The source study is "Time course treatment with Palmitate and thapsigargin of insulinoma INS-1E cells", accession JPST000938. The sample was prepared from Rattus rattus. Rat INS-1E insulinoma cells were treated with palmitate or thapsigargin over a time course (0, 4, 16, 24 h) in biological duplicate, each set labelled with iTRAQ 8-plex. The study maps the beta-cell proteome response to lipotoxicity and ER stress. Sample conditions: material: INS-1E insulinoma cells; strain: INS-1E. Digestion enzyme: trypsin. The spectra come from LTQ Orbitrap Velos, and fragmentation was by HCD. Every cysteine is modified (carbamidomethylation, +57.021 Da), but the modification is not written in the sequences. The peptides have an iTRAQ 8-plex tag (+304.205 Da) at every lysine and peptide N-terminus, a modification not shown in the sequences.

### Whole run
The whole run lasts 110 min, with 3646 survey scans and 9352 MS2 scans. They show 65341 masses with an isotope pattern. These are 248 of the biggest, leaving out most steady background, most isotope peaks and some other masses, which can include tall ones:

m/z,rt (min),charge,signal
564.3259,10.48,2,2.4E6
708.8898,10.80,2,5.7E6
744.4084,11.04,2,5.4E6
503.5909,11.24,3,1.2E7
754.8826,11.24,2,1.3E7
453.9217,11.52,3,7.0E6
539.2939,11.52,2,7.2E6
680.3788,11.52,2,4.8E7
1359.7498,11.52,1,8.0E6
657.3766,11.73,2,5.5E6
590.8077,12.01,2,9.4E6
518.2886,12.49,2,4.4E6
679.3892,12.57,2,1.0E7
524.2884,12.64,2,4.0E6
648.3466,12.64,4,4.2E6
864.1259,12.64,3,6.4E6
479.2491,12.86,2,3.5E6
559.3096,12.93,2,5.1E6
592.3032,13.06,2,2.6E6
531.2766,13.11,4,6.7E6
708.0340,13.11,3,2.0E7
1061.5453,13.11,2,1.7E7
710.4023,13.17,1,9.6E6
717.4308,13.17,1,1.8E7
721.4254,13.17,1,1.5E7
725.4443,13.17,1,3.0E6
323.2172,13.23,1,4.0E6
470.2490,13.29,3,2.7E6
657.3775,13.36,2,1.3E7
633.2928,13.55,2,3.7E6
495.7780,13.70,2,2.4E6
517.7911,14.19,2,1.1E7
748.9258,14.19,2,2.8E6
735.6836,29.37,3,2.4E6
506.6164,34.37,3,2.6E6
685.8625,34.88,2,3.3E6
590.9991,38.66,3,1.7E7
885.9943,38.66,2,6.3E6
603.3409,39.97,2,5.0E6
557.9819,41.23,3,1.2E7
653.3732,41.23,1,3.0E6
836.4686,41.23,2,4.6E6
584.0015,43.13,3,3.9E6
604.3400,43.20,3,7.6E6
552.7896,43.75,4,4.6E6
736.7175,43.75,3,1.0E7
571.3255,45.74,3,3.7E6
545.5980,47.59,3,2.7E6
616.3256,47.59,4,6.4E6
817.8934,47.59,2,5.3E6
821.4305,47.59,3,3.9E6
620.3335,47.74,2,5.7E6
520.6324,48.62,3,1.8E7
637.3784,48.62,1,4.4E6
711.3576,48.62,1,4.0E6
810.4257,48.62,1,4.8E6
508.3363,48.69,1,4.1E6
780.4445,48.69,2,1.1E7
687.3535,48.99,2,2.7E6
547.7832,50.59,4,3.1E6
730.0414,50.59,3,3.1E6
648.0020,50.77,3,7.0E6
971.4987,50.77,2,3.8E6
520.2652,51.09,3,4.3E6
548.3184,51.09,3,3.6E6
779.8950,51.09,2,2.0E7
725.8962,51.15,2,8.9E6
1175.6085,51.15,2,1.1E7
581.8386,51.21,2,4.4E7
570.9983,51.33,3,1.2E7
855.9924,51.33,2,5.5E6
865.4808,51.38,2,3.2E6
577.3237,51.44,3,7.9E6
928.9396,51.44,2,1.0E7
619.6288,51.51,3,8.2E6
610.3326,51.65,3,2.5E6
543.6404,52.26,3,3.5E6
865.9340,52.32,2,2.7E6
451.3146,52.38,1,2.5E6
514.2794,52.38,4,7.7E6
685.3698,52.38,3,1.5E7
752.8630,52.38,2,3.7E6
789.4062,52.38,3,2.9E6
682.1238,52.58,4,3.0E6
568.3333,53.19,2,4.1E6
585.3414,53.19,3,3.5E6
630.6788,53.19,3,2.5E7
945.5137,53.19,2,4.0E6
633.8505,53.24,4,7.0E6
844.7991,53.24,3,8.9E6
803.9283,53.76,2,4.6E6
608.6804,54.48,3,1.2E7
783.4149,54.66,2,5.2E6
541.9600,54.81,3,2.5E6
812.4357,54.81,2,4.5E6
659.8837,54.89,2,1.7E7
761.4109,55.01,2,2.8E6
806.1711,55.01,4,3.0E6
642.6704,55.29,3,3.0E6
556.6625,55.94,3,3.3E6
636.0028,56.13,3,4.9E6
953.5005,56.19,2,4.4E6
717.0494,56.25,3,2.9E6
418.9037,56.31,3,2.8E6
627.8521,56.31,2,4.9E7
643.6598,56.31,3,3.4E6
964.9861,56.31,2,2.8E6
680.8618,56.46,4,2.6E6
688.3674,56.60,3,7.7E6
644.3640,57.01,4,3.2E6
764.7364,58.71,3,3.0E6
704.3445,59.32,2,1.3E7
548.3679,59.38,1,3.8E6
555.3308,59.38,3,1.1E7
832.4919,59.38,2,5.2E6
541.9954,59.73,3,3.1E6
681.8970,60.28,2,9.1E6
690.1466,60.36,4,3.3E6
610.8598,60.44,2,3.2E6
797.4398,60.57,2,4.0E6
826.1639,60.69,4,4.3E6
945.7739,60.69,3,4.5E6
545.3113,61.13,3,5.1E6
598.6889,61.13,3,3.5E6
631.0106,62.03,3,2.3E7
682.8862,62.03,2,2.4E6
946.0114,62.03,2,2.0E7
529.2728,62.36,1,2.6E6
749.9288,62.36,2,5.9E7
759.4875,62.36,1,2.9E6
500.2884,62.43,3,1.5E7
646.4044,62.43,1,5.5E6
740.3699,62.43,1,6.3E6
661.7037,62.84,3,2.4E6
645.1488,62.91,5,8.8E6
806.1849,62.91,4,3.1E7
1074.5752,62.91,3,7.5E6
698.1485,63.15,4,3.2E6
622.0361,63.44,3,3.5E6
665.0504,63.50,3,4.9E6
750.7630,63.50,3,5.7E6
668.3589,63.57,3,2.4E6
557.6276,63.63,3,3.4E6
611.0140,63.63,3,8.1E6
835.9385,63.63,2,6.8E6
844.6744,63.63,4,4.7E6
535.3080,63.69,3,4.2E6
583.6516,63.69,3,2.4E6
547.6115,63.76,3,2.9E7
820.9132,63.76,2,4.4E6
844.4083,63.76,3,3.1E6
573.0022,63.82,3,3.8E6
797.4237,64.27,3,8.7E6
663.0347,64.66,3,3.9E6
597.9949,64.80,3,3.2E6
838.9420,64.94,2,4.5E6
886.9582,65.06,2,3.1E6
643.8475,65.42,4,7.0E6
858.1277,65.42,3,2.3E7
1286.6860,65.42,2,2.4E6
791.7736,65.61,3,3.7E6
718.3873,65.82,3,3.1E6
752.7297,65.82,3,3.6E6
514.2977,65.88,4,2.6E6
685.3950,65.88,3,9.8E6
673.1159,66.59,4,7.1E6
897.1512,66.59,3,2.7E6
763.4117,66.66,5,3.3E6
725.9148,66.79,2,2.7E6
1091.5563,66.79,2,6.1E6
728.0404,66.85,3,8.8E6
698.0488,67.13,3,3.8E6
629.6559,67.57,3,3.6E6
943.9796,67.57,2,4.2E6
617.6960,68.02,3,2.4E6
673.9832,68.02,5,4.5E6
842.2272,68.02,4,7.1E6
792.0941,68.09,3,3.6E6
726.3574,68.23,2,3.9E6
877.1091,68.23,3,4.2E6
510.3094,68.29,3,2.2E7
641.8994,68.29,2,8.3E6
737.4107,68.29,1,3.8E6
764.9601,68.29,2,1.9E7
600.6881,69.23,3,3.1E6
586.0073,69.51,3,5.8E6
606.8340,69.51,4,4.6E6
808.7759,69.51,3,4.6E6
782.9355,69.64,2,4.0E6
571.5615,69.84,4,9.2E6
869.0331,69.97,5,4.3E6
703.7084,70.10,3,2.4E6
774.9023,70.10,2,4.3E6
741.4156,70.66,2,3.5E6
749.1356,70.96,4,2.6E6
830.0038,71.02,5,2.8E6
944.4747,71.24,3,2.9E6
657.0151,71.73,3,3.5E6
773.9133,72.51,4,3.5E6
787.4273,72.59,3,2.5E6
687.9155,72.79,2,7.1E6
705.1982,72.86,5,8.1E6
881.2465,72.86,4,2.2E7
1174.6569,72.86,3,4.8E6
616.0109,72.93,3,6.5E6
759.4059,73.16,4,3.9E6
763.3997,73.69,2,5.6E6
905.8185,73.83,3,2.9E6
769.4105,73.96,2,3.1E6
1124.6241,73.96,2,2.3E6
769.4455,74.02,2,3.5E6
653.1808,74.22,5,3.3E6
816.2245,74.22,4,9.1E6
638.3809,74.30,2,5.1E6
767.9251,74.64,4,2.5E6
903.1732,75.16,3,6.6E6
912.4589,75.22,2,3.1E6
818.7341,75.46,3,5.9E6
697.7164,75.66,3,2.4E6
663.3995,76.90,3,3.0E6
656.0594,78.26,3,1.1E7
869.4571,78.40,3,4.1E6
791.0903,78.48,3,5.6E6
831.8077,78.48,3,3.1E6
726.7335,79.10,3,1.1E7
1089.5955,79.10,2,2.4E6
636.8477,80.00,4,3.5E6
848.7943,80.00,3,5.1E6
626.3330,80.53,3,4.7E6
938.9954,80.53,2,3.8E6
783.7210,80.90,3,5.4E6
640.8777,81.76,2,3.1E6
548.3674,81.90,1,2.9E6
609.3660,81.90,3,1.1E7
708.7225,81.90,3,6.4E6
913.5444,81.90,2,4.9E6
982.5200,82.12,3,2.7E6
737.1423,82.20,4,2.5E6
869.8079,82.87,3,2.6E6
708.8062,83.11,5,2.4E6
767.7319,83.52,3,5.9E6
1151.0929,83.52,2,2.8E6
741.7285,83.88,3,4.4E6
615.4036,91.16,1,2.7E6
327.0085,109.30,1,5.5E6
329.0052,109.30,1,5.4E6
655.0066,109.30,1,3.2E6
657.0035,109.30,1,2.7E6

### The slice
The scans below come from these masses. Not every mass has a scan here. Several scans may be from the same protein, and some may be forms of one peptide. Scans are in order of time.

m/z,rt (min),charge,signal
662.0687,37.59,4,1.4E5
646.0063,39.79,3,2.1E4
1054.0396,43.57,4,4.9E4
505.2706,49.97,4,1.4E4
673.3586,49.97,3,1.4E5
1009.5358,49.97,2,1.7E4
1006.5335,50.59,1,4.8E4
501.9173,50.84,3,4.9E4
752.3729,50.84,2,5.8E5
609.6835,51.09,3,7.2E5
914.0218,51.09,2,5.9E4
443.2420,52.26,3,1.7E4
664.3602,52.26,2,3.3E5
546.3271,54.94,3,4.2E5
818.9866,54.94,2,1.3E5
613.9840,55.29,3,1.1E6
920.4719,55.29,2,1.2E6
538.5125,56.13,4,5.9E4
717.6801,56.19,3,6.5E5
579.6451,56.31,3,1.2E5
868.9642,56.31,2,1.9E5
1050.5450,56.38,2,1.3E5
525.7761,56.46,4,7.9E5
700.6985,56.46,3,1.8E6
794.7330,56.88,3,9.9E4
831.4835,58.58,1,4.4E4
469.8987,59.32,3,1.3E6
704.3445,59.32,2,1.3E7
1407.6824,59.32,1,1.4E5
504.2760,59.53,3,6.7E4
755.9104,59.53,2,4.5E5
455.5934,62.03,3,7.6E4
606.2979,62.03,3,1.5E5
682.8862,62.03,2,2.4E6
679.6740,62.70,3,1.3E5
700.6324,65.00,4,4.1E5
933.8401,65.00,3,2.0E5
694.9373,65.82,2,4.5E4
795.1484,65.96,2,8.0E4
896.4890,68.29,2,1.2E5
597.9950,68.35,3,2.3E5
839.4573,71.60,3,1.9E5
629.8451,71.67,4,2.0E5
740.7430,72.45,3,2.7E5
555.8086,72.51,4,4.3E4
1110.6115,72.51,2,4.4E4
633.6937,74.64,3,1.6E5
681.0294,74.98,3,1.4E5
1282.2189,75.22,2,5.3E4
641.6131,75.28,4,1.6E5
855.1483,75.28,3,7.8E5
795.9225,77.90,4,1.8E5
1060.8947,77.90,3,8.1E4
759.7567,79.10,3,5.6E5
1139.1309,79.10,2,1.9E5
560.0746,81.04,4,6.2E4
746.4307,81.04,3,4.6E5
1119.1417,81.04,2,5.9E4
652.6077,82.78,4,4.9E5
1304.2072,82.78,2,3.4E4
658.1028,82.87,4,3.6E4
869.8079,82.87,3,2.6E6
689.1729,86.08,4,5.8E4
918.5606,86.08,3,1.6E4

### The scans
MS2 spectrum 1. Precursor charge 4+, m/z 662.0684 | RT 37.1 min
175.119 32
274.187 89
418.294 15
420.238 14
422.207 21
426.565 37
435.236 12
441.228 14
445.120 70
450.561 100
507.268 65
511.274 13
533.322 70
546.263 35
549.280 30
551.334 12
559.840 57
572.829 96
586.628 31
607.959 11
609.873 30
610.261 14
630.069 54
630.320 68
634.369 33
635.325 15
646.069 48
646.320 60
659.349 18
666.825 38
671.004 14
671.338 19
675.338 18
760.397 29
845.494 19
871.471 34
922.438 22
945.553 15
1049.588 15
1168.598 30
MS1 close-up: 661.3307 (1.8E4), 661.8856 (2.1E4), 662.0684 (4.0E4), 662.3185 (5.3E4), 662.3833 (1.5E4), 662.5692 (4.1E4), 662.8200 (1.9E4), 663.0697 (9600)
Best hit: SDQATDRRDPLM[Oxidation]DTLSSM[Oxidation]NR (confidence 80%); alternatively something unlisted (confidence 20%)
Source protein: Putative E3 ubiquitin-protein ligase UBR7 (Ubr7, F7F1G3, Rattus norvegicus), if the peptide is right
Identified fragments:
  175.119 y1
  450.561 b9(3+)
  507.268 b2
  546.263 y5-CH4SO
  607.959 b13(3+)
  610.261 y5
  635.325 b3
  646.069 parent-CH4SO(4+)
  646.320 parent-CH4SO(4+) 13C
  659.349 y6-CH4SO
  666.825 b9-NH3(2+)
  675.338 b9(2+)
  760.397 y7-CH4SO
  922.438 b6

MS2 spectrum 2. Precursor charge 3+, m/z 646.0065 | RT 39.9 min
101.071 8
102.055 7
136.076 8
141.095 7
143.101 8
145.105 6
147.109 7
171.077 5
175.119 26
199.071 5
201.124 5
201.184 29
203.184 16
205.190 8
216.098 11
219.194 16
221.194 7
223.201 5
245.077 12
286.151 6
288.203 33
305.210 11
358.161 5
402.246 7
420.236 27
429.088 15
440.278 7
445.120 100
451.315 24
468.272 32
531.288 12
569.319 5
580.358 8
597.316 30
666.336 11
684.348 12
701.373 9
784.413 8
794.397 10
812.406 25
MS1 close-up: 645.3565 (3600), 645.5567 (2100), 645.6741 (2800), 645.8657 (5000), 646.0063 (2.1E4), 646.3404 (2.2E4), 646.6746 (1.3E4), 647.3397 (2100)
Best hit: YESQLSTNEEK (confidence 99%)
Source protein: Zinc transporter ZIP6 (Slc39a6, Q4V887, Rattus norvegicus)
Identified fragments:
  101.071 imm Q
  102.055 imm E
  136.076 imm Y
  305.210 whole tag
  440.278 a1
  451.315 y1
  468.272 b1
  569.319 a2
  580.358 y2
  597.316 b2
  666.336 b3-H2O
  684.348 b3
  784.413 a4
  794.397 b4-H2O
  812.406 b4

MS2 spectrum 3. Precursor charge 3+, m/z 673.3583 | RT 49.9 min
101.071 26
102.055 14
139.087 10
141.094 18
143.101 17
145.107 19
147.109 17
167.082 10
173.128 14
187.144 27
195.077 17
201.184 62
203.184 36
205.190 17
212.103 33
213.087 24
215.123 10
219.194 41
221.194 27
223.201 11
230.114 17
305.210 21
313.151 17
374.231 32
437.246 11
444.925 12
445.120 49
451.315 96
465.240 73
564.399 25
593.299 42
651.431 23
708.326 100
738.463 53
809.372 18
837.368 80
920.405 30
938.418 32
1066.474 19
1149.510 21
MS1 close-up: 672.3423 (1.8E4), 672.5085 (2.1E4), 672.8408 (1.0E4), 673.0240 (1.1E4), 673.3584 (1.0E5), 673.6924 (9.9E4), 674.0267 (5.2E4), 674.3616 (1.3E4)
Best hit: CQDETQTISSLK (confidence 99%)
Source protein: Epidermal growth factor receptor substrate 15-like 1 (Eps15l1, A0A8I6A726, Rattus norvegicus)
Identified fragments:
  101.071 imm Q
  102.055 imm E
  212.103 int. TQ-H2O
  230.114 int. TQ
  305.210 whole tag
  437.246 a1
  451.315 y1
  465.240 b1
  564.399 y2
  593.299 b2
  651.431 y3
  708.326 b3
  738.463 y4
  809.372 a4
  837.368 b4
  920.405 b5-H2O
  938.418 b5
  1066.474 b6
  1149.510 b7-H2O

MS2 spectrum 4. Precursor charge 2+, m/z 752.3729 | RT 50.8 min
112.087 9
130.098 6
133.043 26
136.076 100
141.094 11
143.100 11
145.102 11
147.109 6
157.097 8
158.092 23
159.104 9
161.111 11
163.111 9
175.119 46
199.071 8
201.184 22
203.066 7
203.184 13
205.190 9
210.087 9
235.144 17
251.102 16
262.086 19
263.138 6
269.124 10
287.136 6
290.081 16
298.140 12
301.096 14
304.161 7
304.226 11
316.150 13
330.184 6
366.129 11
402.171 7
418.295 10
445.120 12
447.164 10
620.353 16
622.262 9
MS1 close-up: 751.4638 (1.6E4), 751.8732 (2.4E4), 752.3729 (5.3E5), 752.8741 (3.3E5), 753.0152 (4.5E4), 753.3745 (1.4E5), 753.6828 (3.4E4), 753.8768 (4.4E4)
Best hit: ISDYVGTCER (confidence 99%)
Source protein: Acyl-coenzyme A thioesterase MBLAC2 (Mblac2, D4A249, Rattus norvegicus)
Identified fragments:
  112.087 imm R-NH3
  133.043 imm C(cam)
  136.076 imm Y
  158.092 y1-NH3
  175.119 y1
  287.136 y2-NH3
  304.161 y2
  366.129 int. SDY
  418.295 b1
  447.164 y3-NH3
  620.353 b3
  622.262 y5

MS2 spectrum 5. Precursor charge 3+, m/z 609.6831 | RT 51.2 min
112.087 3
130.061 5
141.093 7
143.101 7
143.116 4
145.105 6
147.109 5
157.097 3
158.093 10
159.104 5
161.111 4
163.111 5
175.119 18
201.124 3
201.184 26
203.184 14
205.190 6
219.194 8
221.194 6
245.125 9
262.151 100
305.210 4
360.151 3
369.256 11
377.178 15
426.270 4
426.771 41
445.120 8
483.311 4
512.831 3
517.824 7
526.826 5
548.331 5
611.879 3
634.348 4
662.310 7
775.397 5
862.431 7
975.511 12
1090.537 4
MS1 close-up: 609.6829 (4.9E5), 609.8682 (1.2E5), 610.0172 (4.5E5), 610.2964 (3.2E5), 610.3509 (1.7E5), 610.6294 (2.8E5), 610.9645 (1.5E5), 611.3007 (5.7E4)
Best hit: KDLSLGLDDSR (confidence 99%)
Source protein: Cyclin-dependent kinase 13 (Cdk13, A0A8I6AEX0, Rattus norvegicus)
Identified fragments:
  112.087 imm R-NH3
  158.093 y1-NH3
  175.119 y1
  201.124 int. LS
  245.125 y2-NH3
  262.151 y2
  305.210 whole tag
  360.151 y3-NH3
  369.256 b1(2+)
  377.178 y3
  426.771 b2(2+)
  483.311 b3(2+)
  517.824 b4-H2O(2+)
  526.826 b4(2+)
  611.879 b6(2+)
  662.310 y6
  775.397 y7
  862.431 y8
  975.511 y9
  1090.537 y10

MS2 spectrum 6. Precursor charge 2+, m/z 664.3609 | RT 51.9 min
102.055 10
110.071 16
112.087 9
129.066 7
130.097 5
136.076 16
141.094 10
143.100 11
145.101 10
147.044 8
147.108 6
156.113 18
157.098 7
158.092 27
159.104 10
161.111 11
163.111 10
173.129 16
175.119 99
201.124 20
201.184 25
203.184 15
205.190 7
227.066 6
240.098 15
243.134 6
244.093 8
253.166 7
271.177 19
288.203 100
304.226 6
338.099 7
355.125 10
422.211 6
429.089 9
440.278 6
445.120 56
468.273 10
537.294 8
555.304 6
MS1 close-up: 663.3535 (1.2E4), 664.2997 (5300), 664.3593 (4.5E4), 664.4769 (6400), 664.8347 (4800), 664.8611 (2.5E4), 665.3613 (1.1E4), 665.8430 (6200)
Best hit: YSLEQDIR (confidence 85%); alternatively something unlisted (confidence 15%)
Source protein: Epidermal growth factor receptor substrate 15-like 1 (Eps15l1, A0A8I6A726, Rattus norvegicus)
Identified fragments:
  102.055 imm E
  112.087 imm R-NH3
  136.076 imm Y
  158.092 y1-NH3
  173.129 int. SL-CO
  175.119 y1
  201.124 int. SL
  243.134 int. LE
  244.093 int. QD
  271.177 y2-NH3
  288.203 y2
  422.211 y7-NH3(2+)
  440.278 a1
  468.273 b1
  537.294 b2-H2O
  555.304 b2

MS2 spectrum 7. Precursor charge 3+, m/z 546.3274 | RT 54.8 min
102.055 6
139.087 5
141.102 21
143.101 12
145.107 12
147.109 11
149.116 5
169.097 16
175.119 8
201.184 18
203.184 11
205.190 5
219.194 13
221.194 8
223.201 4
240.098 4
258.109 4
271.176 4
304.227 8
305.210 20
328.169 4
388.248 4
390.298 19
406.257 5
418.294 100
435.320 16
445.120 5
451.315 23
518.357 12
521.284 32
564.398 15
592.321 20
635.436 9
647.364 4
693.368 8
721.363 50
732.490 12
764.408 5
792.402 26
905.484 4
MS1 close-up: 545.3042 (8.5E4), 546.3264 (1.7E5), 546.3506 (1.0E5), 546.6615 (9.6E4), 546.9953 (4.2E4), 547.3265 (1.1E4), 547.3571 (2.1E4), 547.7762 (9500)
Best hit: TDAEALPALK (confidence 99%)
Source protein: Bifunctional 3'-phosphoadenosine 5'-phosphosulfate synthase 1 (Papss1, A0A0G2K0L0, Rattus norvegicus)
Identified fragments:
  102.055 imm E
  305.210 whole tag
  406.257 b1
  451.315 y1
  521.284 b2
  564.398 y2
  592.321 b3
  635.436 y3
  693.368 a4
  721.363 b4
  732.490 y4
  764.408 a5
  792.402 b5
  905.484 b6

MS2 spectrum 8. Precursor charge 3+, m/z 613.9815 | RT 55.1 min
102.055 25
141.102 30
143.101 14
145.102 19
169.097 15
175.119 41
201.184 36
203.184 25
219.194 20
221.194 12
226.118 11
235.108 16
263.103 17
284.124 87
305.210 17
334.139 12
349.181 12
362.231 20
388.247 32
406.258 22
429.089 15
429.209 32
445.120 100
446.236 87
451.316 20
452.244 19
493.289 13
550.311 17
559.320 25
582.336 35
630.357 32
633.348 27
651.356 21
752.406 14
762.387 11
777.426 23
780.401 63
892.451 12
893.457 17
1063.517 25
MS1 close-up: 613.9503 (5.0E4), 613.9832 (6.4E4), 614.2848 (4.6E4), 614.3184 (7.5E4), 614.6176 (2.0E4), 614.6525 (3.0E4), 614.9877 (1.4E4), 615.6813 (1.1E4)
Best hit: TSGTEPADFALPSSR (confidence 99%)
Source protein: TP53-binding protein 1 (Tp53bp1, F1M842, Rattus norvegicus)
Identified fragments:
  102.055 imm E
  141.102 int. PA-CO
  169.097 int. PA
  175.119 y1
  235.108 int. DF-CO
  263.103 int. DF
  284.124 int. PAD
  305.210 whole tag
  334.139 int. ADF
  349.181 y3
  406.258 b1
  429.209 y4-NH3
  446.236 y4
  493.289 b2
  550.311 b3
  559.320 y5
  630.357 y6
  633.348 b4-H2O
  651.356 b4
  752.406 a5
  762.387 b5-H2O
  777.426 y7
  780.401 b5
  892.451 y8
  1063.517 b8

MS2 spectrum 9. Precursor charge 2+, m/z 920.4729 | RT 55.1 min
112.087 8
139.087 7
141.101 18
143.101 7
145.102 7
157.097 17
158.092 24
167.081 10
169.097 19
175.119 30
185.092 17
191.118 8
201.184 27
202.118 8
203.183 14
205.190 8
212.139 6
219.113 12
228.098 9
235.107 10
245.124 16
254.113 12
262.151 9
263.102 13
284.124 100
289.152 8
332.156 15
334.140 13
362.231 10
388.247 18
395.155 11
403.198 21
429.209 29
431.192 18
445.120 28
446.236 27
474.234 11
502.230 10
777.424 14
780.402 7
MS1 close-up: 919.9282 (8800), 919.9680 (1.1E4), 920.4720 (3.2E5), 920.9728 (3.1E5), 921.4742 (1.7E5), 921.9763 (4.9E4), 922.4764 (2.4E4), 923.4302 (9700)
The same neutral mass as scan 8, in a different charge state and at about the same time. The peaks in common include scan 8's b5, y1, y4 and y7.
Best hit: TSGTEPADFALPSSR (confidence 90%)
Source protein: TP53-binding protein 1 (Tp53bp1, F1M842, Rattus norvegicus)
Identified fragments:
  112.087 imm R-NH3
  158.092 y1-NH3
  175.119 y1
  245.124 y2-NH3
  262.151 y2
  284.124 int. PAD
  332.156 y3-NH3
  334.140 int. ADF
  429.209 y4-NH3
  431.192 int. PADF
  446.236 y4
  502.230 int. PADFA
  777.424 y7
  780.402 b5

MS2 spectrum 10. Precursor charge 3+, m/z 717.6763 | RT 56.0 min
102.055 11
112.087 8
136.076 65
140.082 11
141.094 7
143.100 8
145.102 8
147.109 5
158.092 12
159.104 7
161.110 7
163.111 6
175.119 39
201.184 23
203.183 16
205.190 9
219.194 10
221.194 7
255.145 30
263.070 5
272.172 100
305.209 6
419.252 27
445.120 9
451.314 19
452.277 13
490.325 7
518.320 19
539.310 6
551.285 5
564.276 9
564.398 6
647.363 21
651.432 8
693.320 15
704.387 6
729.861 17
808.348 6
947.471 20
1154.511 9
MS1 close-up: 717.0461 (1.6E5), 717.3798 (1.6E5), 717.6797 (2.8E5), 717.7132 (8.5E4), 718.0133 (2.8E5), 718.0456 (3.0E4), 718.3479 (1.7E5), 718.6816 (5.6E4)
Best hit: FSYRENLEDEYEPR (confidence 90%)
Source protein: DNA primase large subunit (Prim2, O89044, Rattus norvegicus)
Identified fragments:
  102.055 imm E
  112.087 imm R-NH3
  136.076 imm Y
  158.092 y1-NH3
  175.119 y1
  255.145 y2-NH3
  272.172 y2
  305.209 whole tag
  452.277 b1
  539.310 b2
  551.285 b6(2+)
  564.276 y4
  693.320 y5
  729.861 b9(2+)
  808.348 y6

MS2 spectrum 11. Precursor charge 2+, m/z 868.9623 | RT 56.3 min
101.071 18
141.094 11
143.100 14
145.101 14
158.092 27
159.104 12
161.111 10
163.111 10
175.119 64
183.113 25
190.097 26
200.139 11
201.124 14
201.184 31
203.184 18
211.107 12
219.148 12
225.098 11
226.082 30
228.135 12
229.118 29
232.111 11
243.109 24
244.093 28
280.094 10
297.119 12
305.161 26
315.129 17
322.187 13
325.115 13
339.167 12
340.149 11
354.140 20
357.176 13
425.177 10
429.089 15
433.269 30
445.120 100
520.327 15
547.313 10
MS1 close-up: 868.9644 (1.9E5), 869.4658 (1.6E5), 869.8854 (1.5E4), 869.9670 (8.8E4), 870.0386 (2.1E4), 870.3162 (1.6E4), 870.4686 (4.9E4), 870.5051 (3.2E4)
Best hit: QNQADQVEVVFR (confidence 90%)
Source protein: Mitochondrial ribosomal protein S30 (Mrps30, A0A8I6AUY4, Rattus norvegicus)
Identified fragments:
  101.071 imm Q
  158.092 y1-NH3
  175.119 y1
  305.161 y2-NH3
  315.129 int. QAD
  322.187 y2
  339.167 int. QVE-H2O
  357.176 int. QVE
  433.269 b1
  520.327 y4
  547.313 b2

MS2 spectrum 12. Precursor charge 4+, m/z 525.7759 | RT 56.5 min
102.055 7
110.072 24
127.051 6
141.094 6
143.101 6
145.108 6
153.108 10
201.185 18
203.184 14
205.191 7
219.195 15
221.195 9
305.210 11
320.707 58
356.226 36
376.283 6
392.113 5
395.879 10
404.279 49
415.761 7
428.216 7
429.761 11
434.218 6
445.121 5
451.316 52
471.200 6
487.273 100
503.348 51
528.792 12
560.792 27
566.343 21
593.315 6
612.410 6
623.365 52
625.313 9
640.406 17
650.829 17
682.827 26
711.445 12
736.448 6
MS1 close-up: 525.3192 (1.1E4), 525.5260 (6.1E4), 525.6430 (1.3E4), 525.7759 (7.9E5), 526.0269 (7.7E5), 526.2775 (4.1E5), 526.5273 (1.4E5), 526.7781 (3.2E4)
Best hit: VVHAFDM[Oxidation]EDLGDK (confidence 99%)
Source protein: CDGSH iron-sulfur domain-containing protein 1 (Cisd1, B0K020, Rattus norvegicus)
Identified fragments:
  102.055 imm E
  110.072 imm H
  305.210 whole tag
  320.707 b3(2+)
  356.226 b4(2+)
  376.283 a1
  392.113 int. DM[Oxidation]E
  404.279 b1
  429.761 b5(2+)
  451.316 y1
  471.200 int. HAFD
  487.273 b6(2+)
  503.348 b2
  560.792 b7(2+)
  566.343 y2
  612.410 a3
  623.365 y3
  625.313 b8(2+)
  640.406 b3
  682.827 b9(2+)
  711.445 b4
  736.448 y4

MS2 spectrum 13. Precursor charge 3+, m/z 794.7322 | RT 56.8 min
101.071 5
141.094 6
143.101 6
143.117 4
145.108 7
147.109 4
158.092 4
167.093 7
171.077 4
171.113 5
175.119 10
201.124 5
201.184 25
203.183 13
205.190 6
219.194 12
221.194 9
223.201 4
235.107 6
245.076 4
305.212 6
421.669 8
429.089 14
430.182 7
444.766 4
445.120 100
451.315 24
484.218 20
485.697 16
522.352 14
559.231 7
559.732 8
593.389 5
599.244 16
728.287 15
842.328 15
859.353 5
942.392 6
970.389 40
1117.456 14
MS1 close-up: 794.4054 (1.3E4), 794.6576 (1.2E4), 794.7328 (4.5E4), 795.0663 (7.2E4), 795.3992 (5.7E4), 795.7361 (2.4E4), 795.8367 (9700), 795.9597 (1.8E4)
Best hit: unidentified

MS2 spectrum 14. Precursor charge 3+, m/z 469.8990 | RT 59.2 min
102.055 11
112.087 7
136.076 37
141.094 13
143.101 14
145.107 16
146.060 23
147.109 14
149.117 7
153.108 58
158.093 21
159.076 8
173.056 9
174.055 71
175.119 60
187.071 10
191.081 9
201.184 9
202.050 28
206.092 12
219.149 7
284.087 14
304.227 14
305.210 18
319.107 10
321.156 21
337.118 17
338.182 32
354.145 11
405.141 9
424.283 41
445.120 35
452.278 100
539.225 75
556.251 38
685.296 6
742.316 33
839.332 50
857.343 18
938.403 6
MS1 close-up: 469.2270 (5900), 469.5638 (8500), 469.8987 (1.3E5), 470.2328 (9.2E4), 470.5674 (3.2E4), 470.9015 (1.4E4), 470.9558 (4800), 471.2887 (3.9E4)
Best hit: FVDGEW[Dioxidation]YR (confidence 90%)
Source protein: Staphylococcal nuclease domain-containing protein 1 (Snd1, Q66X93, Rattus norvegicus)
Identified fragments:
  102.055 imm E
  112.087 imm R-NH3
  136.076 imm Y
  158.093 y1-NH3
  159.076 int. GE-CO
  173.056 int. DG
  175.119 y1
  187.071 int. GE
  305.210 whole tag
  321.156 y2-NH3
  338.182 y2
  405.141 int. GEW[Dioxidation]
  424.283 a1
  452.278 b1
  539.225 y3-NH3
  556.251 y3
  685.296 y4
  742.316 y5
  839.332 y6-H2O
  857.343 y6
  938.403 y7-H2O

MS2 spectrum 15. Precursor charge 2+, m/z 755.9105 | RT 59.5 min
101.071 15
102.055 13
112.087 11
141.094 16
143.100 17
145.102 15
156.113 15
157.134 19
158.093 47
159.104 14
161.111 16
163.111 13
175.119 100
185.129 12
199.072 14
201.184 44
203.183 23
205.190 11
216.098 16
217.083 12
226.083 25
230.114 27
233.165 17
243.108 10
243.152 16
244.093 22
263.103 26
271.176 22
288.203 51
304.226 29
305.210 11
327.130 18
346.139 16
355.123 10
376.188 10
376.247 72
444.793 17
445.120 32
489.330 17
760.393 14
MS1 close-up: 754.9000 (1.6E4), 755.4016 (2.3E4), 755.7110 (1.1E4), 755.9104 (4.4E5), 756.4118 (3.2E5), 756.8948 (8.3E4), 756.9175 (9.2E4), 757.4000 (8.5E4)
Best hit: ALFDTQNELR (confidence 99%)
Source protein: Bifunctional heparan sulfate N-deacetylase/N-sulfotransferase 1 (Ndst1, Q02353, Rattus norvegicus)
Identified fragments:
  101.071 imm Q
  102.055 imm E
  112.087 imm R-NH3
  158.093 y1-NH3
  175.119 y1
  271.176 y2-NH3
  288.203 y2
  305.210 whole tag
  376.188 int. LFD
  376.247 b1
  489.330 b2
  760.393 y6

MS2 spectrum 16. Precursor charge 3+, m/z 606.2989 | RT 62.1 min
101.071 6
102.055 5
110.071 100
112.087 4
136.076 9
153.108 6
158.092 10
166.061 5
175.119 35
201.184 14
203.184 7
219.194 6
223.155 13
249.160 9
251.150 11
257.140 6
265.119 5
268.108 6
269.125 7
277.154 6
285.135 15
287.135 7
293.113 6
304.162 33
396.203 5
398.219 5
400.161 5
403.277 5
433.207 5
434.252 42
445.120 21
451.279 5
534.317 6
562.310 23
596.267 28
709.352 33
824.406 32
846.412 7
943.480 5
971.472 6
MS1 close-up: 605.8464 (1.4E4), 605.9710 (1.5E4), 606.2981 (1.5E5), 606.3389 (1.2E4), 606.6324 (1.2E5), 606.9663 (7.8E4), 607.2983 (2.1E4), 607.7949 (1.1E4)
Best hit: EQFDFHLYEER (confidence 99%)
Source protein: Multiple C2 and transmembrane domain-containing protein 1 (Mctp1, D4ABL6, Rattus norvegicus)
Identified fragments:
  101.071 imm Q
  102.055 imm E
  110.071 imm H
  112.087 imm R-NH3
  136.076 imm Y
  158.092 y1-NH3
  175.119 y1
  223.155 int. HL-CO
  249.160 int. LY-CO
  251.150 int. HL
  257.140 int. FH-CO
  265.119 int. YE-CO
  277.154 int. LY
  285.135 int. FH
  287.135 y2-NH3
  293.113 int. YE
  304.162 y2
  398.219 int. FHL
  400.161 int. DFH
  433.207 y3
  434.252 b1
  534.317 a2
  562.310 b2
  596.267 y4
  709.352 y5
  824.406 b4
  846.412 y6
  943.480 a5
  971.472 b5

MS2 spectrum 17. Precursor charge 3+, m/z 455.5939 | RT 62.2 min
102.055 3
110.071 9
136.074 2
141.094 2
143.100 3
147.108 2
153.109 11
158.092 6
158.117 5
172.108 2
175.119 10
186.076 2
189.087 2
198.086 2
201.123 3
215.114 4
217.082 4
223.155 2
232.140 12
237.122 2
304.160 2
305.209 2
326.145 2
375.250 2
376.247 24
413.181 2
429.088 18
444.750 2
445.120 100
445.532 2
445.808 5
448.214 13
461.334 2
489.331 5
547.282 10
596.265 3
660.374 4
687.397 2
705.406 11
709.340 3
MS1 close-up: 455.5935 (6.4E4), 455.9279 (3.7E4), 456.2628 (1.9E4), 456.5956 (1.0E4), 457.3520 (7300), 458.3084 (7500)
Best hit: ALTDLVSEGR (confidence 99%)
Source protein: Insulin receptor substrate 2 (Irs2, F1MAL5, Rattus norvegicus)
Identified fragments:
  102.055 imm E
  158.092 y1-NH3
  175.119 y1
  215.114 y2-NH3
  232.140 y2
  305.209 whole tag
  376.247 b1
  448.214 y4
  461.334 a2
  489.331 b2
  547.282 y5
  687.397 b4-H2O
  705.406 b4

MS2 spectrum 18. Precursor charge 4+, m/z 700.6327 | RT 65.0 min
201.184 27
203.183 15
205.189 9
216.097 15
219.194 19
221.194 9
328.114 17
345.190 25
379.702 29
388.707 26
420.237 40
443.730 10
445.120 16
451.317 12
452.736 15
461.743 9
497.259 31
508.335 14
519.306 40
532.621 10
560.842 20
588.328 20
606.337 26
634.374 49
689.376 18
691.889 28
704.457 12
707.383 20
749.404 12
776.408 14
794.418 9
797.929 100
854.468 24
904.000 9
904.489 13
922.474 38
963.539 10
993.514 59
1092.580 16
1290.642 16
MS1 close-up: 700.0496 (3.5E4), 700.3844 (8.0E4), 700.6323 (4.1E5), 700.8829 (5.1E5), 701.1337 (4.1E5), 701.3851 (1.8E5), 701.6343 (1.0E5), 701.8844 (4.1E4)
Best hit: DVSTSQAVLPDDFPRYPVGK (confidence 99%)
Source protein: Insulin-like growth factor 2 (Igf2, P01346, Rattus norvegicus)
Identified fragments:
  216.097 int. SQ
  328.114 int. PDD
  420.237 b1
  451.317 y1
  508.335 y2
  519.306 b2
  560.842 y7(2+)
  588.328 b3-H2O
  606.337 b3
  634.374 y8(2+)
  689.376 b4-H2O
  691.889 y9(2+)
  704.457 y4
  707.383 b4
  749.404 y10(2+)
  776.408 b5-H2O
  794.418 b5
  797.929 y11(2+)
  854.468 y12(2+)
  904.000 y13(2+)
  904.489 y13(2+) 13C
  922.474 b6
  993.514 b7
  1092.580 b8

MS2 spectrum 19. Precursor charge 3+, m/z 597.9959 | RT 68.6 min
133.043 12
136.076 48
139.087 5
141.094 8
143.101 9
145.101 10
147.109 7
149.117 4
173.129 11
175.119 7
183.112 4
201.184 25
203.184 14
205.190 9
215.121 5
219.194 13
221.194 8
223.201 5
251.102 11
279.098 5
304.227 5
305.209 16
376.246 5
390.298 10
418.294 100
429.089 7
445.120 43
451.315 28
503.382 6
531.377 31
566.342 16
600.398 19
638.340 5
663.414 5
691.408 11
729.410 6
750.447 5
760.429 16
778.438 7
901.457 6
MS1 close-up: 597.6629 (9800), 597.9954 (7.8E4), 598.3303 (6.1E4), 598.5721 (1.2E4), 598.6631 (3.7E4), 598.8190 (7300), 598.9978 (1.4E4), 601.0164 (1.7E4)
Best hit: LLCSIGDYDK (confidence 99%)
Source protein: SKI3 subunit of superkiller complex (Skic3, D3ZL50, Rattus norvegicus)
Identified fragments:
  133.043 imm C(cam)
  136.076 imm Y
  251.102 int. DY-CO
  279.098 int. DY
  305.209 whole tag
  390.298 a1
  418.294 b1
  451.315 y1
  503.382 a2
  531.377 b2
  566.342 y2
  663.414 a3
  691.408 b3
  729.410 y3
  750.447 a4
  760.429 b4-H2O
  778.438 b4
  901.457 y5

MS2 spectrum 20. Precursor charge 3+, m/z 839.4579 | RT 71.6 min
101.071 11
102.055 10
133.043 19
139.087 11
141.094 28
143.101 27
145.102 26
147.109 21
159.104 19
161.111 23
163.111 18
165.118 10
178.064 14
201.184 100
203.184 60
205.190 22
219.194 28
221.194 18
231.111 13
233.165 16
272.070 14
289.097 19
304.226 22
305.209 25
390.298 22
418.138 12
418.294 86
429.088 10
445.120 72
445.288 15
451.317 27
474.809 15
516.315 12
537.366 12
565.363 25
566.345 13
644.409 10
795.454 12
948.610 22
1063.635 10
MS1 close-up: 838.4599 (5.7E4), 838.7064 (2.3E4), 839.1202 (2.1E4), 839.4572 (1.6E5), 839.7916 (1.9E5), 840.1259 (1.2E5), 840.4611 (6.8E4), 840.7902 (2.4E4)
Best hit: LFTECQEQLDILRDK (confidence 99%)
Source protein: Protein HIRA (Hira, A0ABK0LY86, Rattus norvegicus)
Identified fragments:
  101.071 imm Q
  102.055 imm E
  133.043 imm C(cam)
  305.209 whole tag
  390.298 a1
  418.138 int. ECQ
  418.294 b1
  451.317 y1
  474.809 y5(2+)
  537.366 a2
  565.363 b2
  566.345 y2
  795.454 b4
  948.610 y5
  1063.635 y6

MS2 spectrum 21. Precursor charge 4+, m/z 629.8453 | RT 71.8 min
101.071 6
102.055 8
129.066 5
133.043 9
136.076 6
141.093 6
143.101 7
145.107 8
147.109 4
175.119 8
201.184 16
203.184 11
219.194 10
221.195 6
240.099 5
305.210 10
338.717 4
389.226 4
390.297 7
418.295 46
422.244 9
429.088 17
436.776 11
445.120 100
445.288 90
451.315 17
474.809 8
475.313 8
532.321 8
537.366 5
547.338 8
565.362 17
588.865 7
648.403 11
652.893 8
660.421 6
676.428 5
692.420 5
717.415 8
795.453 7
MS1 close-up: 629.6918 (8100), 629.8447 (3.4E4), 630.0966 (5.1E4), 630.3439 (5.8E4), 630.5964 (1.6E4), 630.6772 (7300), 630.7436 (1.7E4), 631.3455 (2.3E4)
Same neutral mass as scan 20, at another charge and at about the same time. Shared peaks include scan 20's b1, b2, b4, y1 and y5(2+).
Best hit: LFTECQEQLDILRDK (confidence 99%)
Source protein: Protein HIRA (Hira, A0ABK0LY86, Rattus norvegicus)
Identified fragments:
  101.071 imm Q
  102.055 imm E
  133.043 imm C(cam)
  305.210 whole tag
  390.297 a1
  418.295 b1
  451.315 y1
  474.809 y5(2+)
  475.313 y5(2+) 13C
  532.321 y6(2+)
  537.366 a2
  565.362 b2
  588.865 y7(2+)
  648.403 b3-H2O
  652.893 y8(2+)
  717.415 y9(2+)
  795.453 b4

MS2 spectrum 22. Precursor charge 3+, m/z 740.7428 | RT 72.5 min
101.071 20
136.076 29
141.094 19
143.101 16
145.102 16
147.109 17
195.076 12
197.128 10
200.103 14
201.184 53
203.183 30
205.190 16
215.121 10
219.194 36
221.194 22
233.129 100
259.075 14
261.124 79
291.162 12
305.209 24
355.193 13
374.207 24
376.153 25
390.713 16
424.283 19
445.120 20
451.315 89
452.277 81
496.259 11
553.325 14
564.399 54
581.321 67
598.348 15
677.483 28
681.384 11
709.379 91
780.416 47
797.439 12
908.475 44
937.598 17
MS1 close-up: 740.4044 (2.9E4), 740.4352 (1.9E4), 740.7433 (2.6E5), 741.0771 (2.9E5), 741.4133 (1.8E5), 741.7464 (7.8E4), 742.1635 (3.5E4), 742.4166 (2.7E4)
Best hit: FEQAQM[Oxidation]LDPYLIK (confidence 99%)
Source protein: Anaphase promoting complex subunit 7 (Anapc7, D3ZIT4, Rattus norvegicus)
Identified fragments:
  101.071 imm Q
  136.076 imm Y
  200.103 int. QA
  233.129 int. M[Oxidation]L-CO
  261.124 int. M[Oxidation]L
  305.209 whole tag
  374.207 int. PYL
  376.153 int. M[Oxidation]LD
  424.283 a1
  451.315 y1
  452.277 b1
  553.325 a2
  564.399 y2
  581.321 b2
  677.483 y3
  681.384 a3
  709.379 b3
  780.416 b4
  908.475 b5
  937.598 y5

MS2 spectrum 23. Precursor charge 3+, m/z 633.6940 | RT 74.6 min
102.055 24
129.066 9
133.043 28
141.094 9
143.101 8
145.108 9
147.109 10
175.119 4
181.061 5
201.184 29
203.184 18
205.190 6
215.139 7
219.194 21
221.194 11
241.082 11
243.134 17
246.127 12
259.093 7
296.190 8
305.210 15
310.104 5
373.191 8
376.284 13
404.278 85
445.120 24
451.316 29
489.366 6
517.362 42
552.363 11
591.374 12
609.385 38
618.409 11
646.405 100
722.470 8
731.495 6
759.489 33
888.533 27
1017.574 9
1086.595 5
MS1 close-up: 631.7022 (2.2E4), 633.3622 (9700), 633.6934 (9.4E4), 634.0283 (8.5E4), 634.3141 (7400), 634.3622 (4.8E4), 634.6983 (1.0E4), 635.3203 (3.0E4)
Best hit: VLELEECLGTK (confidence 99%)
Source protein: Kinesin-like protein KIFC1 (Kifc1, Q5XI63, Rattus norvegicus)
Identified fragments:
  102.055 imm E
  133.043 imm C(cam)
  215.139 int. LE-CO
  241.082 int. EE-H2O
  243.134 int. LE
  259.093 int. EE
  296.190 y3-H2O(2+)
  305.210 whole tag
  376.284 a1
  404.278 b1
  451.316 y1
  489.366 a2
  517.362 b2
  552.363 y2
  591.374 y3-H2O
  609.385 y3
  618.409 a3
  646.405 b3
  722.470 y4
  731.495 a4
  759.489 b4
  888.533 b5
  1017.574 b6

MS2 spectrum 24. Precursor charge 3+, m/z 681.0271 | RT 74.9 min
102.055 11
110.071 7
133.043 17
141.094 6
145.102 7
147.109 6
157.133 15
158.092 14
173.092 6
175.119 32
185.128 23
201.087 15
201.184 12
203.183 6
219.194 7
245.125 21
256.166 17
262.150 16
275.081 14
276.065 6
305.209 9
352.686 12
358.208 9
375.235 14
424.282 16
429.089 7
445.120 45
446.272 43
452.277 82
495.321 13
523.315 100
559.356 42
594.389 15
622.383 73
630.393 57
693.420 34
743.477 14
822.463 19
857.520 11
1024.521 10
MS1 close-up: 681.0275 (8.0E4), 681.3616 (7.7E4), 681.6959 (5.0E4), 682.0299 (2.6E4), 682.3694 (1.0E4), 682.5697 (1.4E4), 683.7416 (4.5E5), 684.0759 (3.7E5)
Best hit: FAVAESDCNLAIALSR (confidence 99%)
Source protein: RNA polymerase II-associated protein 3 (Rpap3, Q68FQ7, Rattus norvegicus)
Identified fragments:
  102.055 imm E
  133.043 imm C(cam)
  157.133 int. LA-CO
  158.092 y1-NH3
  173.092 int. AE-CO
  175.119 y1
  185.128 int. LA
  201.087 int. AE
  245.125 y2-NH3
  256.166 int. AIA
  262.150 y2
  275.081 int. CN
  276.065 int. DC
  305.209 whole tag
  358.208 y3-NH3
  375.235 y3
  424.282 a1
  446.272 y4
  452.277 b1
  495.321 a2
  523.315 b2
  559.356 y5
  594.389 a3
  622.383 b3
  630.393 y6
  693.420 b4
  743.477 y7
  822.463 b5
  857.520 y8
  1024.521 b7

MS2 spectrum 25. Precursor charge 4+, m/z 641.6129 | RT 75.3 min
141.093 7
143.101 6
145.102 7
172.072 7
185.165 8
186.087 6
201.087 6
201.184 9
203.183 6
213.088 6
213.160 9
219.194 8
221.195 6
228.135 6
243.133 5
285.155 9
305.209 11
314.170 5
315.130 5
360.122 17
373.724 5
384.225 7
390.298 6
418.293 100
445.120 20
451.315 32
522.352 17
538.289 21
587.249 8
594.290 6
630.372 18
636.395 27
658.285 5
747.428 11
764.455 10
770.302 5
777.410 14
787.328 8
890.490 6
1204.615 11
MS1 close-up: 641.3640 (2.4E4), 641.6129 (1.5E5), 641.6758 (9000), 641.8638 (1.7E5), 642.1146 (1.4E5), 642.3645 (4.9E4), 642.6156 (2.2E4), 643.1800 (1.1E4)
Best hit: LPDM[Oxidation]LNAEIVLGNVQNAK (confidence 99%)
Source protein: U5 small nuclear ribonucleoprotein 200 kDa helicase (Snrnp200, F1LNJ2, Rattus norvegicus)
Identified fragments:
  172.072 int. GN
  185.165 int. IV-CO
  186.087 int. NA
  201.087 int. AE
  213.088 int. PD
  213.160 int. IV
  228.135 int. LN
  243.133 int. EI
  285.155 int. LGN
  305.209 whole tag
  314.170 int. AEI
  315.130 int. NAE
  360.122 int. PDM[Oxidation]
  384.225 int. VLGN
  390.298 a1
  418.293 b1
  451.315 y1
  522.352 y2
  587.249 int. PDM[Oxidation]LN
  630.372 b3
  636.395 y3
  658.285 int. PDM[Oxidation]LNA
  747.428 y4-NH3
  764.455 y4
  777.410 b4
  890.490 b5
  1204.615 b8

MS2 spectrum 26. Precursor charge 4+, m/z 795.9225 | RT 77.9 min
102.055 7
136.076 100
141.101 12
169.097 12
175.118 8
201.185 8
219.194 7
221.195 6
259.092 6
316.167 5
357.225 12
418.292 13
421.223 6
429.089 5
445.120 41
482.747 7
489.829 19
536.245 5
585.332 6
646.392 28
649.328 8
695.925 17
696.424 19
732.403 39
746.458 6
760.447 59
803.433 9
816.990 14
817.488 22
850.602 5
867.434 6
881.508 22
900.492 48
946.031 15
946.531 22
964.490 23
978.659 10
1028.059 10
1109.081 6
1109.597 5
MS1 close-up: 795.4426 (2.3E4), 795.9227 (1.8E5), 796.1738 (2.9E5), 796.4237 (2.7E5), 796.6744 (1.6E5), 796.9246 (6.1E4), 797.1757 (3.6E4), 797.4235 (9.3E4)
Best hit: LKQPSEVELEEYYPAFLDM[Oxidation]VR (confidence 99%)
Source protein: SIN3 transcription regulator family member B (Sin3b, A0ABK0LBX2, Rattus norvegicus)
Identified fragments:
  102.055 imm E
  136.076 imm Y
  141.101 int. PA-CO
  169.097 int. PA
  175.118 y1
  259.092 int. EE
  316.167 y5-H2O(2+)
  357.225 y3-CH4SO
  418.292 b1
  421.223 y3
  482.747 y8(2+)
  489.829 b3(2+)
  536.245 y4
  585.332 y5-CH4SO
  646.392 b6(2+)
  649.328 y5
  695.925 b7(2+)
  696.424 b7(2+) 13C
  732.403 y6-CH4SO
  760.447 b8(2+)
  803.433 y7-CH4SO
  816.990 b9(2+)
  817.488 b9(2+) 13C
  850.602 b2
  867.434 y7
  881.508 b10(2+)
  900.492 y8-CH4SO
  946.031 b11(2+)
  946.531 b11(2+) 13C
  964.490 y8
  978.659 b3
  1109.081 b13(2+)
  1109.597 b13(2+) 13C

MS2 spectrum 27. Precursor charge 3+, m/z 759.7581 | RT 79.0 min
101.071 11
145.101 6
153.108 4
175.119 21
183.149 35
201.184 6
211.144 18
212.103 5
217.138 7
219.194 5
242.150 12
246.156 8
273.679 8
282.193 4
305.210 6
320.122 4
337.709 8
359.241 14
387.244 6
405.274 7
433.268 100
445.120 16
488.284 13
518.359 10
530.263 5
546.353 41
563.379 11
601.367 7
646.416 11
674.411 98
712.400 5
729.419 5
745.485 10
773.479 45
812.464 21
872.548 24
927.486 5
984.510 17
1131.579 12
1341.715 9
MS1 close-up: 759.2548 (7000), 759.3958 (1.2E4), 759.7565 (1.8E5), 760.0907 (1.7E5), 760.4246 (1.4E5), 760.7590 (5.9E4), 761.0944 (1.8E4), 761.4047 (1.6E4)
Best hit: QLQVVPLFGDM[Oxidation]QIELAR (confidence 99%)
Source protein: Cytoplasmic FMR1-interacting protein (Cyfip2, A0A0G2JT63, Rattus norvegicus)
Identified fragments:
  101.071 imm Q
  175.119 y1
  183.149 int. PL-CO
  211.144 int. PL
  242.150 int. LQ
  246.156 y2
  305.210 whole tag
  320.122 int. FGD
  359.241 y3
  405.274 a1
  433.268 b1
  488.284 y4
  518.359 a2
  530.263 int. PLFGD
  546.353 b2
  601.367 y5
  646.416 a3
  674.411 b3
  712.400 y6-NH3
  729.419 y6
  745.485 a4
  773.479 b4
  812.464 y7-CH4SO
  872.548 b5
  927.486 y8-CH4SO
  984.510 y9-CH4SO
  1131.579 y10-CH4SO
  1341.715 y12-CH4SO

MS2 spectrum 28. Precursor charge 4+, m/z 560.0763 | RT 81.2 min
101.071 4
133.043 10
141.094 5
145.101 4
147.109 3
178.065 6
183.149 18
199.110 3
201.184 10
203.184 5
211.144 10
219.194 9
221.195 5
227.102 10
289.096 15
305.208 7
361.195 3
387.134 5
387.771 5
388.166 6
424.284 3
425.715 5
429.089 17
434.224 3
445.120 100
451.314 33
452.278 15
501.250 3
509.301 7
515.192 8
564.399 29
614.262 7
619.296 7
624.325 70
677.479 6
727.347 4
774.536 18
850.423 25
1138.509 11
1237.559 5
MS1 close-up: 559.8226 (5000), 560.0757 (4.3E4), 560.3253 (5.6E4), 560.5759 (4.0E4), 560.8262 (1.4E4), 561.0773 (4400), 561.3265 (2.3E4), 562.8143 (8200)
Best hit: FGDPECQVILPLLK (confidence 99%)
Source protein: Trifunctional purine biosynthetic protein adenosine-3 (Gart, A6JLG8, Rattus norvegicus)
Identified fragments:
  101.071 imm Q
  133.043 imm C(cam)
  183.149 int. LP-CO
  199.110 int. PE-CO
  211.144 int. LP
  227.102 int. PE
  289.096 int. CQ
  305.208 whole tag
  387.134 int. PEC
  387.771 y4(2+)
  388.166 int. CQV
  424.284 a1
  451.314 y1
  452.278 b1
  501.250 int. CQVI
  509.301 b2
  515.192 int. PECQ
  564.399 y2
  614.262 int. PECQV
  624.325 b3
  677.479 y3
  727.347 int. PECQVI
  774.536 y4
  850.423 b5
  1138.509 b7
  1237.559 b8

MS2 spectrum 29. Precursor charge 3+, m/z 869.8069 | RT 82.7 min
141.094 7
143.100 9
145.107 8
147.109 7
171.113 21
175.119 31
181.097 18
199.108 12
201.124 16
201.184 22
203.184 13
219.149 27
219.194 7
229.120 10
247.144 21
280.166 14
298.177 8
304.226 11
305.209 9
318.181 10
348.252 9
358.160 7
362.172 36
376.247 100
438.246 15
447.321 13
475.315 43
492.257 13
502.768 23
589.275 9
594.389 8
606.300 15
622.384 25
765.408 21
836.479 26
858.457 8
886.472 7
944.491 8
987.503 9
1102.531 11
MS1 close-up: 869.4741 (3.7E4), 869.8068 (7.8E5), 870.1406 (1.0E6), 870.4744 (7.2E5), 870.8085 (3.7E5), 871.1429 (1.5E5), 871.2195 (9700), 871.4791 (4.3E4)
Best hit: AVFVDLEPTVIDEIRNGPYR (confidence 99%)
Source protein: Tubulin alpha-4A chain (Tuba4a, Q5XIF6, Rattus norvegicus)
Identified fragments:
  171.113 int. PT-CO
  175.119 y1
  181.097 int. PT-H2O
  199.108 int. PT
  201.124 int. TV
  219.149 int. VF-CO
  229.120 int. DL
  247.144 int. VF
  280.166 int. PTV-H2O
  298.177 int. PTV
  305.209 whole tag
  348.252 a1
  358.160 int. DLE
  362.172 int. FVD
  376.247 b1
  438.246 y7(2+)
  447.321 a2
  475.315 b2
  492.257 y4
  502.768 y8(2+)
  589.275 y5-NH3
  594.389 a3
  606.300 y5
  622.384 b3
  765.408 y13(2+)
  836.479 b5
  858.457 y7-NH3
  886.472 y15(2+)
  987.503 y8-NH3
  1102.531 y9-NH3

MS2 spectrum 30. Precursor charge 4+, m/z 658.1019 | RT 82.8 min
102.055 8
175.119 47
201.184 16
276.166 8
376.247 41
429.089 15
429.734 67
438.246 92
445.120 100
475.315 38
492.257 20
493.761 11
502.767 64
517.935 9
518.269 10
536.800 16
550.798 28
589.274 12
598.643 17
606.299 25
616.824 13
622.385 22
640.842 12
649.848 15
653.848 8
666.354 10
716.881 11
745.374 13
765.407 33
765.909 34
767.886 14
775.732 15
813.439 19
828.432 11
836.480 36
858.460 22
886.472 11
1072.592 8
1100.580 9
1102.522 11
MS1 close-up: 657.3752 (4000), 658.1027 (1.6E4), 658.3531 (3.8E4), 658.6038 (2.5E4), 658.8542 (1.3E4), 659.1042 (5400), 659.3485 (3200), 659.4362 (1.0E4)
Relative to scan 29, this peptide measures about 21.98 Da heavier. Shared peaks include scan 29's b3, y1, y4, y5, y7(2+), y8(2+), y13(2+) and y15(2+). Shifted by that mass: scan 29's b5 to 858.460.
Best hit: AVFVDLEPTVIDEIRNGPYR with a sodium ion in place of a proton (+21.982 Da) (unlocalised) (confidence 90%)
Source protein: Tubulin alpha-4A chain (Tuba4a, Q5XIF6, Rattus norvegicus)
Identified fragments:
  102.055 imm E
  175.119 y1
  376.247 b1
  429.734 y7-NH3(2+)
  438.246 y7(2+)
  475.315 b2
  492.257 y4
  493.761 y8-H2O(2+)
  502.767 y8(2+)
  589.274 y5-NH3
  606.299 y5
  616.824 y10(2+)
  622.385 b3
  653.848 parent-NH3(4+)
  666.354 y11(2+)
  716.881 y12(2+)
  745.374 y6-NH3
  765.407 y13(2+)
  765.909 y13(2+) 13C
  858.460 b5
  886.472 y15(2+)
  1072.592 a7
  1100.580 b7
  1102.522 y9-NH3

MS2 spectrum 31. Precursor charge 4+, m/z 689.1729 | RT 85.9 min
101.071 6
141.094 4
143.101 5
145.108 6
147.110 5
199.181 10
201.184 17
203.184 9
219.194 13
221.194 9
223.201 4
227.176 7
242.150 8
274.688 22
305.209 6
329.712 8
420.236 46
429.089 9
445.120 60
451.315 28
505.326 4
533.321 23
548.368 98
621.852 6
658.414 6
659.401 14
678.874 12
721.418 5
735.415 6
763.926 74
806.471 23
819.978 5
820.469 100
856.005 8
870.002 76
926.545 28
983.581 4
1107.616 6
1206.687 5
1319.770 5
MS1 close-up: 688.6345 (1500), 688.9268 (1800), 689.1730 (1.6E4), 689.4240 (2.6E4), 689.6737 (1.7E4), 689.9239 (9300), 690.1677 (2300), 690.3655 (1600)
Best hit: DIPLLDRDNIGLVLLLQPK (confidence 99%)
Source protein: Angel homolog 2 (Angel2, F1LT13, Rattus norvegicus)
Identified fragments:
  101.071 imm Q
  199.181 int. LL-CO
  227.176 int. LL
  242.150 int. LQ
  274.688 y2(2+)
  305.209 whole tag
  420.236 b1
  451.315 y1
  505.326 a2
  533.321 b2
  548.368 y2
  621.852 b8(2+)
  658.414 y3-H2O
  659.401 y3-NH3
  678.874 b9(2+)
  735.415 b10(2+)
  763.926 b11(2+)
  820.469 b12(2+)
  870.002 b13(2+)
  926.545 b14(2+)

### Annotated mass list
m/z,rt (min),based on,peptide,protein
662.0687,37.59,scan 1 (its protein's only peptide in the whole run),SDQATDRRDPLM[Oxidation]DTLSSM[Oxidation]NR (uncertain),"Ubr7, if the peptide is right (rests on one peptide)"
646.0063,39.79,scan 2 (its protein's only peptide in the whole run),YESQLSTNEEK,Slc39a6 (rests on one peptide)
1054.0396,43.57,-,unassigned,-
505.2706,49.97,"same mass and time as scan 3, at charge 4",CQDETQTISSLK,Eps15l1
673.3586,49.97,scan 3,CQDETQTISSLK,Eps15l1
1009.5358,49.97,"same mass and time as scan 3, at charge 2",CQDETQTISSLK,Eps15l1
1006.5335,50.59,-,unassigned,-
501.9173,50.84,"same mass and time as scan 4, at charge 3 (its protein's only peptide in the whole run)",ISDYVGTCER,Mblac2 (rests on one peptide)
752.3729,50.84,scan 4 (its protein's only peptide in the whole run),ISDYVGTCER,Mblac2 (rests on one peptide)
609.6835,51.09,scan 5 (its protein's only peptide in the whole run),KDLSLGLDDSR,Cdk13 (rests on one peptide)
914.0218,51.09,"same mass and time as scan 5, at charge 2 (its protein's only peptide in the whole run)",KDLSLGLDDSR,Cdk13 (rests on one peptide)
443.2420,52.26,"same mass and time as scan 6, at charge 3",YSLEQDIR,Eps15l1
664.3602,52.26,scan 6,YSLEQDIR,Eps15l1
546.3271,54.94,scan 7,TDAEALPALK,Papss1
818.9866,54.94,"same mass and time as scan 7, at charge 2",TDAEALPALK,Papss1
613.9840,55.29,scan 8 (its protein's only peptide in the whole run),TSGTEPADFALPSSR,Tp53bp1 (rests on one peptide)
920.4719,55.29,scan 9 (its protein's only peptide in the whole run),TSGTEPADFALPSSR,Tp53bp1 (rests on one peptide)
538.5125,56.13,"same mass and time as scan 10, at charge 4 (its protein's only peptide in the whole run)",FSYRENLEDEYEPR,Prim2 (rests on one peptide)
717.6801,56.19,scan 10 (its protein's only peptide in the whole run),FSYRENLEDEYEPR,Prim2 (rests on one peptide)
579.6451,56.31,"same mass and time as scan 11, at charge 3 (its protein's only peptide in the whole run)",QNQADQVEVVFR,Mrps30 (rests on one peptide)
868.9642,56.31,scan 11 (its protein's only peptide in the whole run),QNQADQVEVVFR,Mrps30 (rests on one peptide)
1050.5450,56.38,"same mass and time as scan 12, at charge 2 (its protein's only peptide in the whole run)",VVHAFDM[Oxidation]EDLGDK,Cisd1 (rests on one peptide)
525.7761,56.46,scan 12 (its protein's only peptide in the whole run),VVHAFDM[Oxidation]EDLGDK,Cisd1 (rests on one peptide)
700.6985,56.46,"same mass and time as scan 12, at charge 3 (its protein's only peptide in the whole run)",VVHAFDM[Oxidation]EDLGDK,Cisd1 (rests on one peptide)
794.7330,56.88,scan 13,unassigned,-
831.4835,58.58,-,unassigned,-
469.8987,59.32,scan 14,FVDGEW[Dioxidation]YR,Snd1
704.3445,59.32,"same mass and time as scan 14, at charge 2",FVDGEW[Dioxidation]YR,Snd1
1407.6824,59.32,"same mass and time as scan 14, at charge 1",FVDGEW[Dioxidation]YR,Snd1
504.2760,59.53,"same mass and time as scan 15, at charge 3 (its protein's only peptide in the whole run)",ALFDTQNELR,Ndst1 (rests on one peptide)
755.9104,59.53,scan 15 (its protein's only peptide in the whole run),ALFDTQNELR,Ndst1 (rests on one peptide)
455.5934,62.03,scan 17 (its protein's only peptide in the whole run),ALTDLVSEGR,Irs2 (rests on one peptide)
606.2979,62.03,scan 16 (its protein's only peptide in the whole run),EQFDFHLYEER,Mctp1 (rests on one peptide)
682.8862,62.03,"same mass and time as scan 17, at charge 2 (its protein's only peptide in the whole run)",ALTDLVSEGR,Irs2 (rests on one peptide)
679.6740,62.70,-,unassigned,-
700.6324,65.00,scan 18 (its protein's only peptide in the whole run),DVSTSQAVLPDDFPRYPVGK,Igf2 (rests on one peptide)
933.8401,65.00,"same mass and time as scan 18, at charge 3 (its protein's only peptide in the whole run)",DVSTSQAVLPDDFPRYPVGK,Igf2 (rests on one peptide)
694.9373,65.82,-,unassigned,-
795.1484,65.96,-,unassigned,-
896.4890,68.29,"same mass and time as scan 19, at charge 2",LLCSIGDYDK,Skic3
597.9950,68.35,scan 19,LLCSIGDYDK,Skic3
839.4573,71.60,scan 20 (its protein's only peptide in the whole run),LFTECQEQLDILRDK,Hira (rests on one peptide)
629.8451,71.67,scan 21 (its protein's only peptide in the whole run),LFTECQEQLDILRDK,Hira (rests on one peptide)
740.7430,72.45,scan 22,FEQAQM[Oxidation]LDPYLIK,Anapc7
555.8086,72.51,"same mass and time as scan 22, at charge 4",FEQAQM[Oxidation]LDPYLIK,Anapc7
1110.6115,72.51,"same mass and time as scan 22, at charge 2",FEQAQM[Oxidation]LDPYLIK,Anapc7
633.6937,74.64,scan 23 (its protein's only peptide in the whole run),VLELEECLGTK,Kifc1 (rests on one peptide)
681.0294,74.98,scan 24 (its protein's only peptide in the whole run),FAVAESDCNLAIALSR,Rpap3 (rests on one peptide)
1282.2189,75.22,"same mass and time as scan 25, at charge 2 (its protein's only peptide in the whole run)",LPDM[Oxidation]LNAEIVLGNVQNAK,Snrnp200 (rests on one peptide)
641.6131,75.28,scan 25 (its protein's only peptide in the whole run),LPDM[Oxidation]LNAEIVLGNVQNAK,Snrnp200 (rests on one peptide)
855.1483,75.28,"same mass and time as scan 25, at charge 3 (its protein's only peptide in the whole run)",LPDM[Oxidation]LNAEIVLGNVQNAK,Snrnp200 (rests on one peptide)
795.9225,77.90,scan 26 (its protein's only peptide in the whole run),LKQPSEVELEEYYPAFLDM[Oxidation]VR,Sin3b (rests on one peptide)
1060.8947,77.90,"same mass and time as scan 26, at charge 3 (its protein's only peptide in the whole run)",LKQPSEVELEEYYPAFLDM[Oxidation]VR,Sin3b (rests on one peptide)
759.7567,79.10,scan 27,QLQVVPLFGDM[Oxidation]QIELAR,Cyfip2
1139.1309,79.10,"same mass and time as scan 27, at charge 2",QLQVVPLFGDM[Oxidation]QIELAR,Cyfip2
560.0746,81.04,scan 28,FGDPECQVILPLLK,Gart
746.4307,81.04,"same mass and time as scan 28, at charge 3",FGDPECQVILPLLK,Gart
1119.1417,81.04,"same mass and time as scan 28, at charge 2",FGDPECQVILPLLK,Gart
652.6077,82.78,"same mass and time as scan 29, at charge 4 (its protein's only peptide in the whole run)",AVFVDLEPTVIDEIRNGPYR,Tuba4a (rests on one peptide)
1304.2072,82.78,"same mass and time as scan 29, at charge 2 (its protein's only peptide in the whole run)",AVFVDLEPTVIDEIRNGPYR,Tuba4a (rests on one peptide)
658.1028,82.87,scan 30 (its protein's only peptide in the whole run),"AVFVDLEPTVIDEIRNGPYR, carrying a sodium ion in place of a proton (+21.982 Da) at an undetermined site",Tuba4a (rests on one peptide)
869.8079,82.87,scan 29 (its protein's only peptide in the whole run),AVFVDLEPTVIDEIRNGPYR,Tuba4a (rests on one peptide)
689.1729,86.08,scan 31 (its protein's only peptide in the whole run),DIPLLDRDNIGLVLLLQPK,Angel2 (rests on one peptide)
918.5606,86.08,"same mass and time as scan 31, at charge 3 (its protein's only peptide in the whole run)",DIPLLDRDNIGLVLLLQPK,Angel2 (rests on one peptide)

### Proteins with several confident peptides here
- Scans 3 and 6: 2 peptides of Epidermal growth factor receptor substrate 15-like 1 (Eps15l1, A0A8I6A726, Rattus norvegicus). These scans cover residues 401-408 and 470-481 of its 925 residues.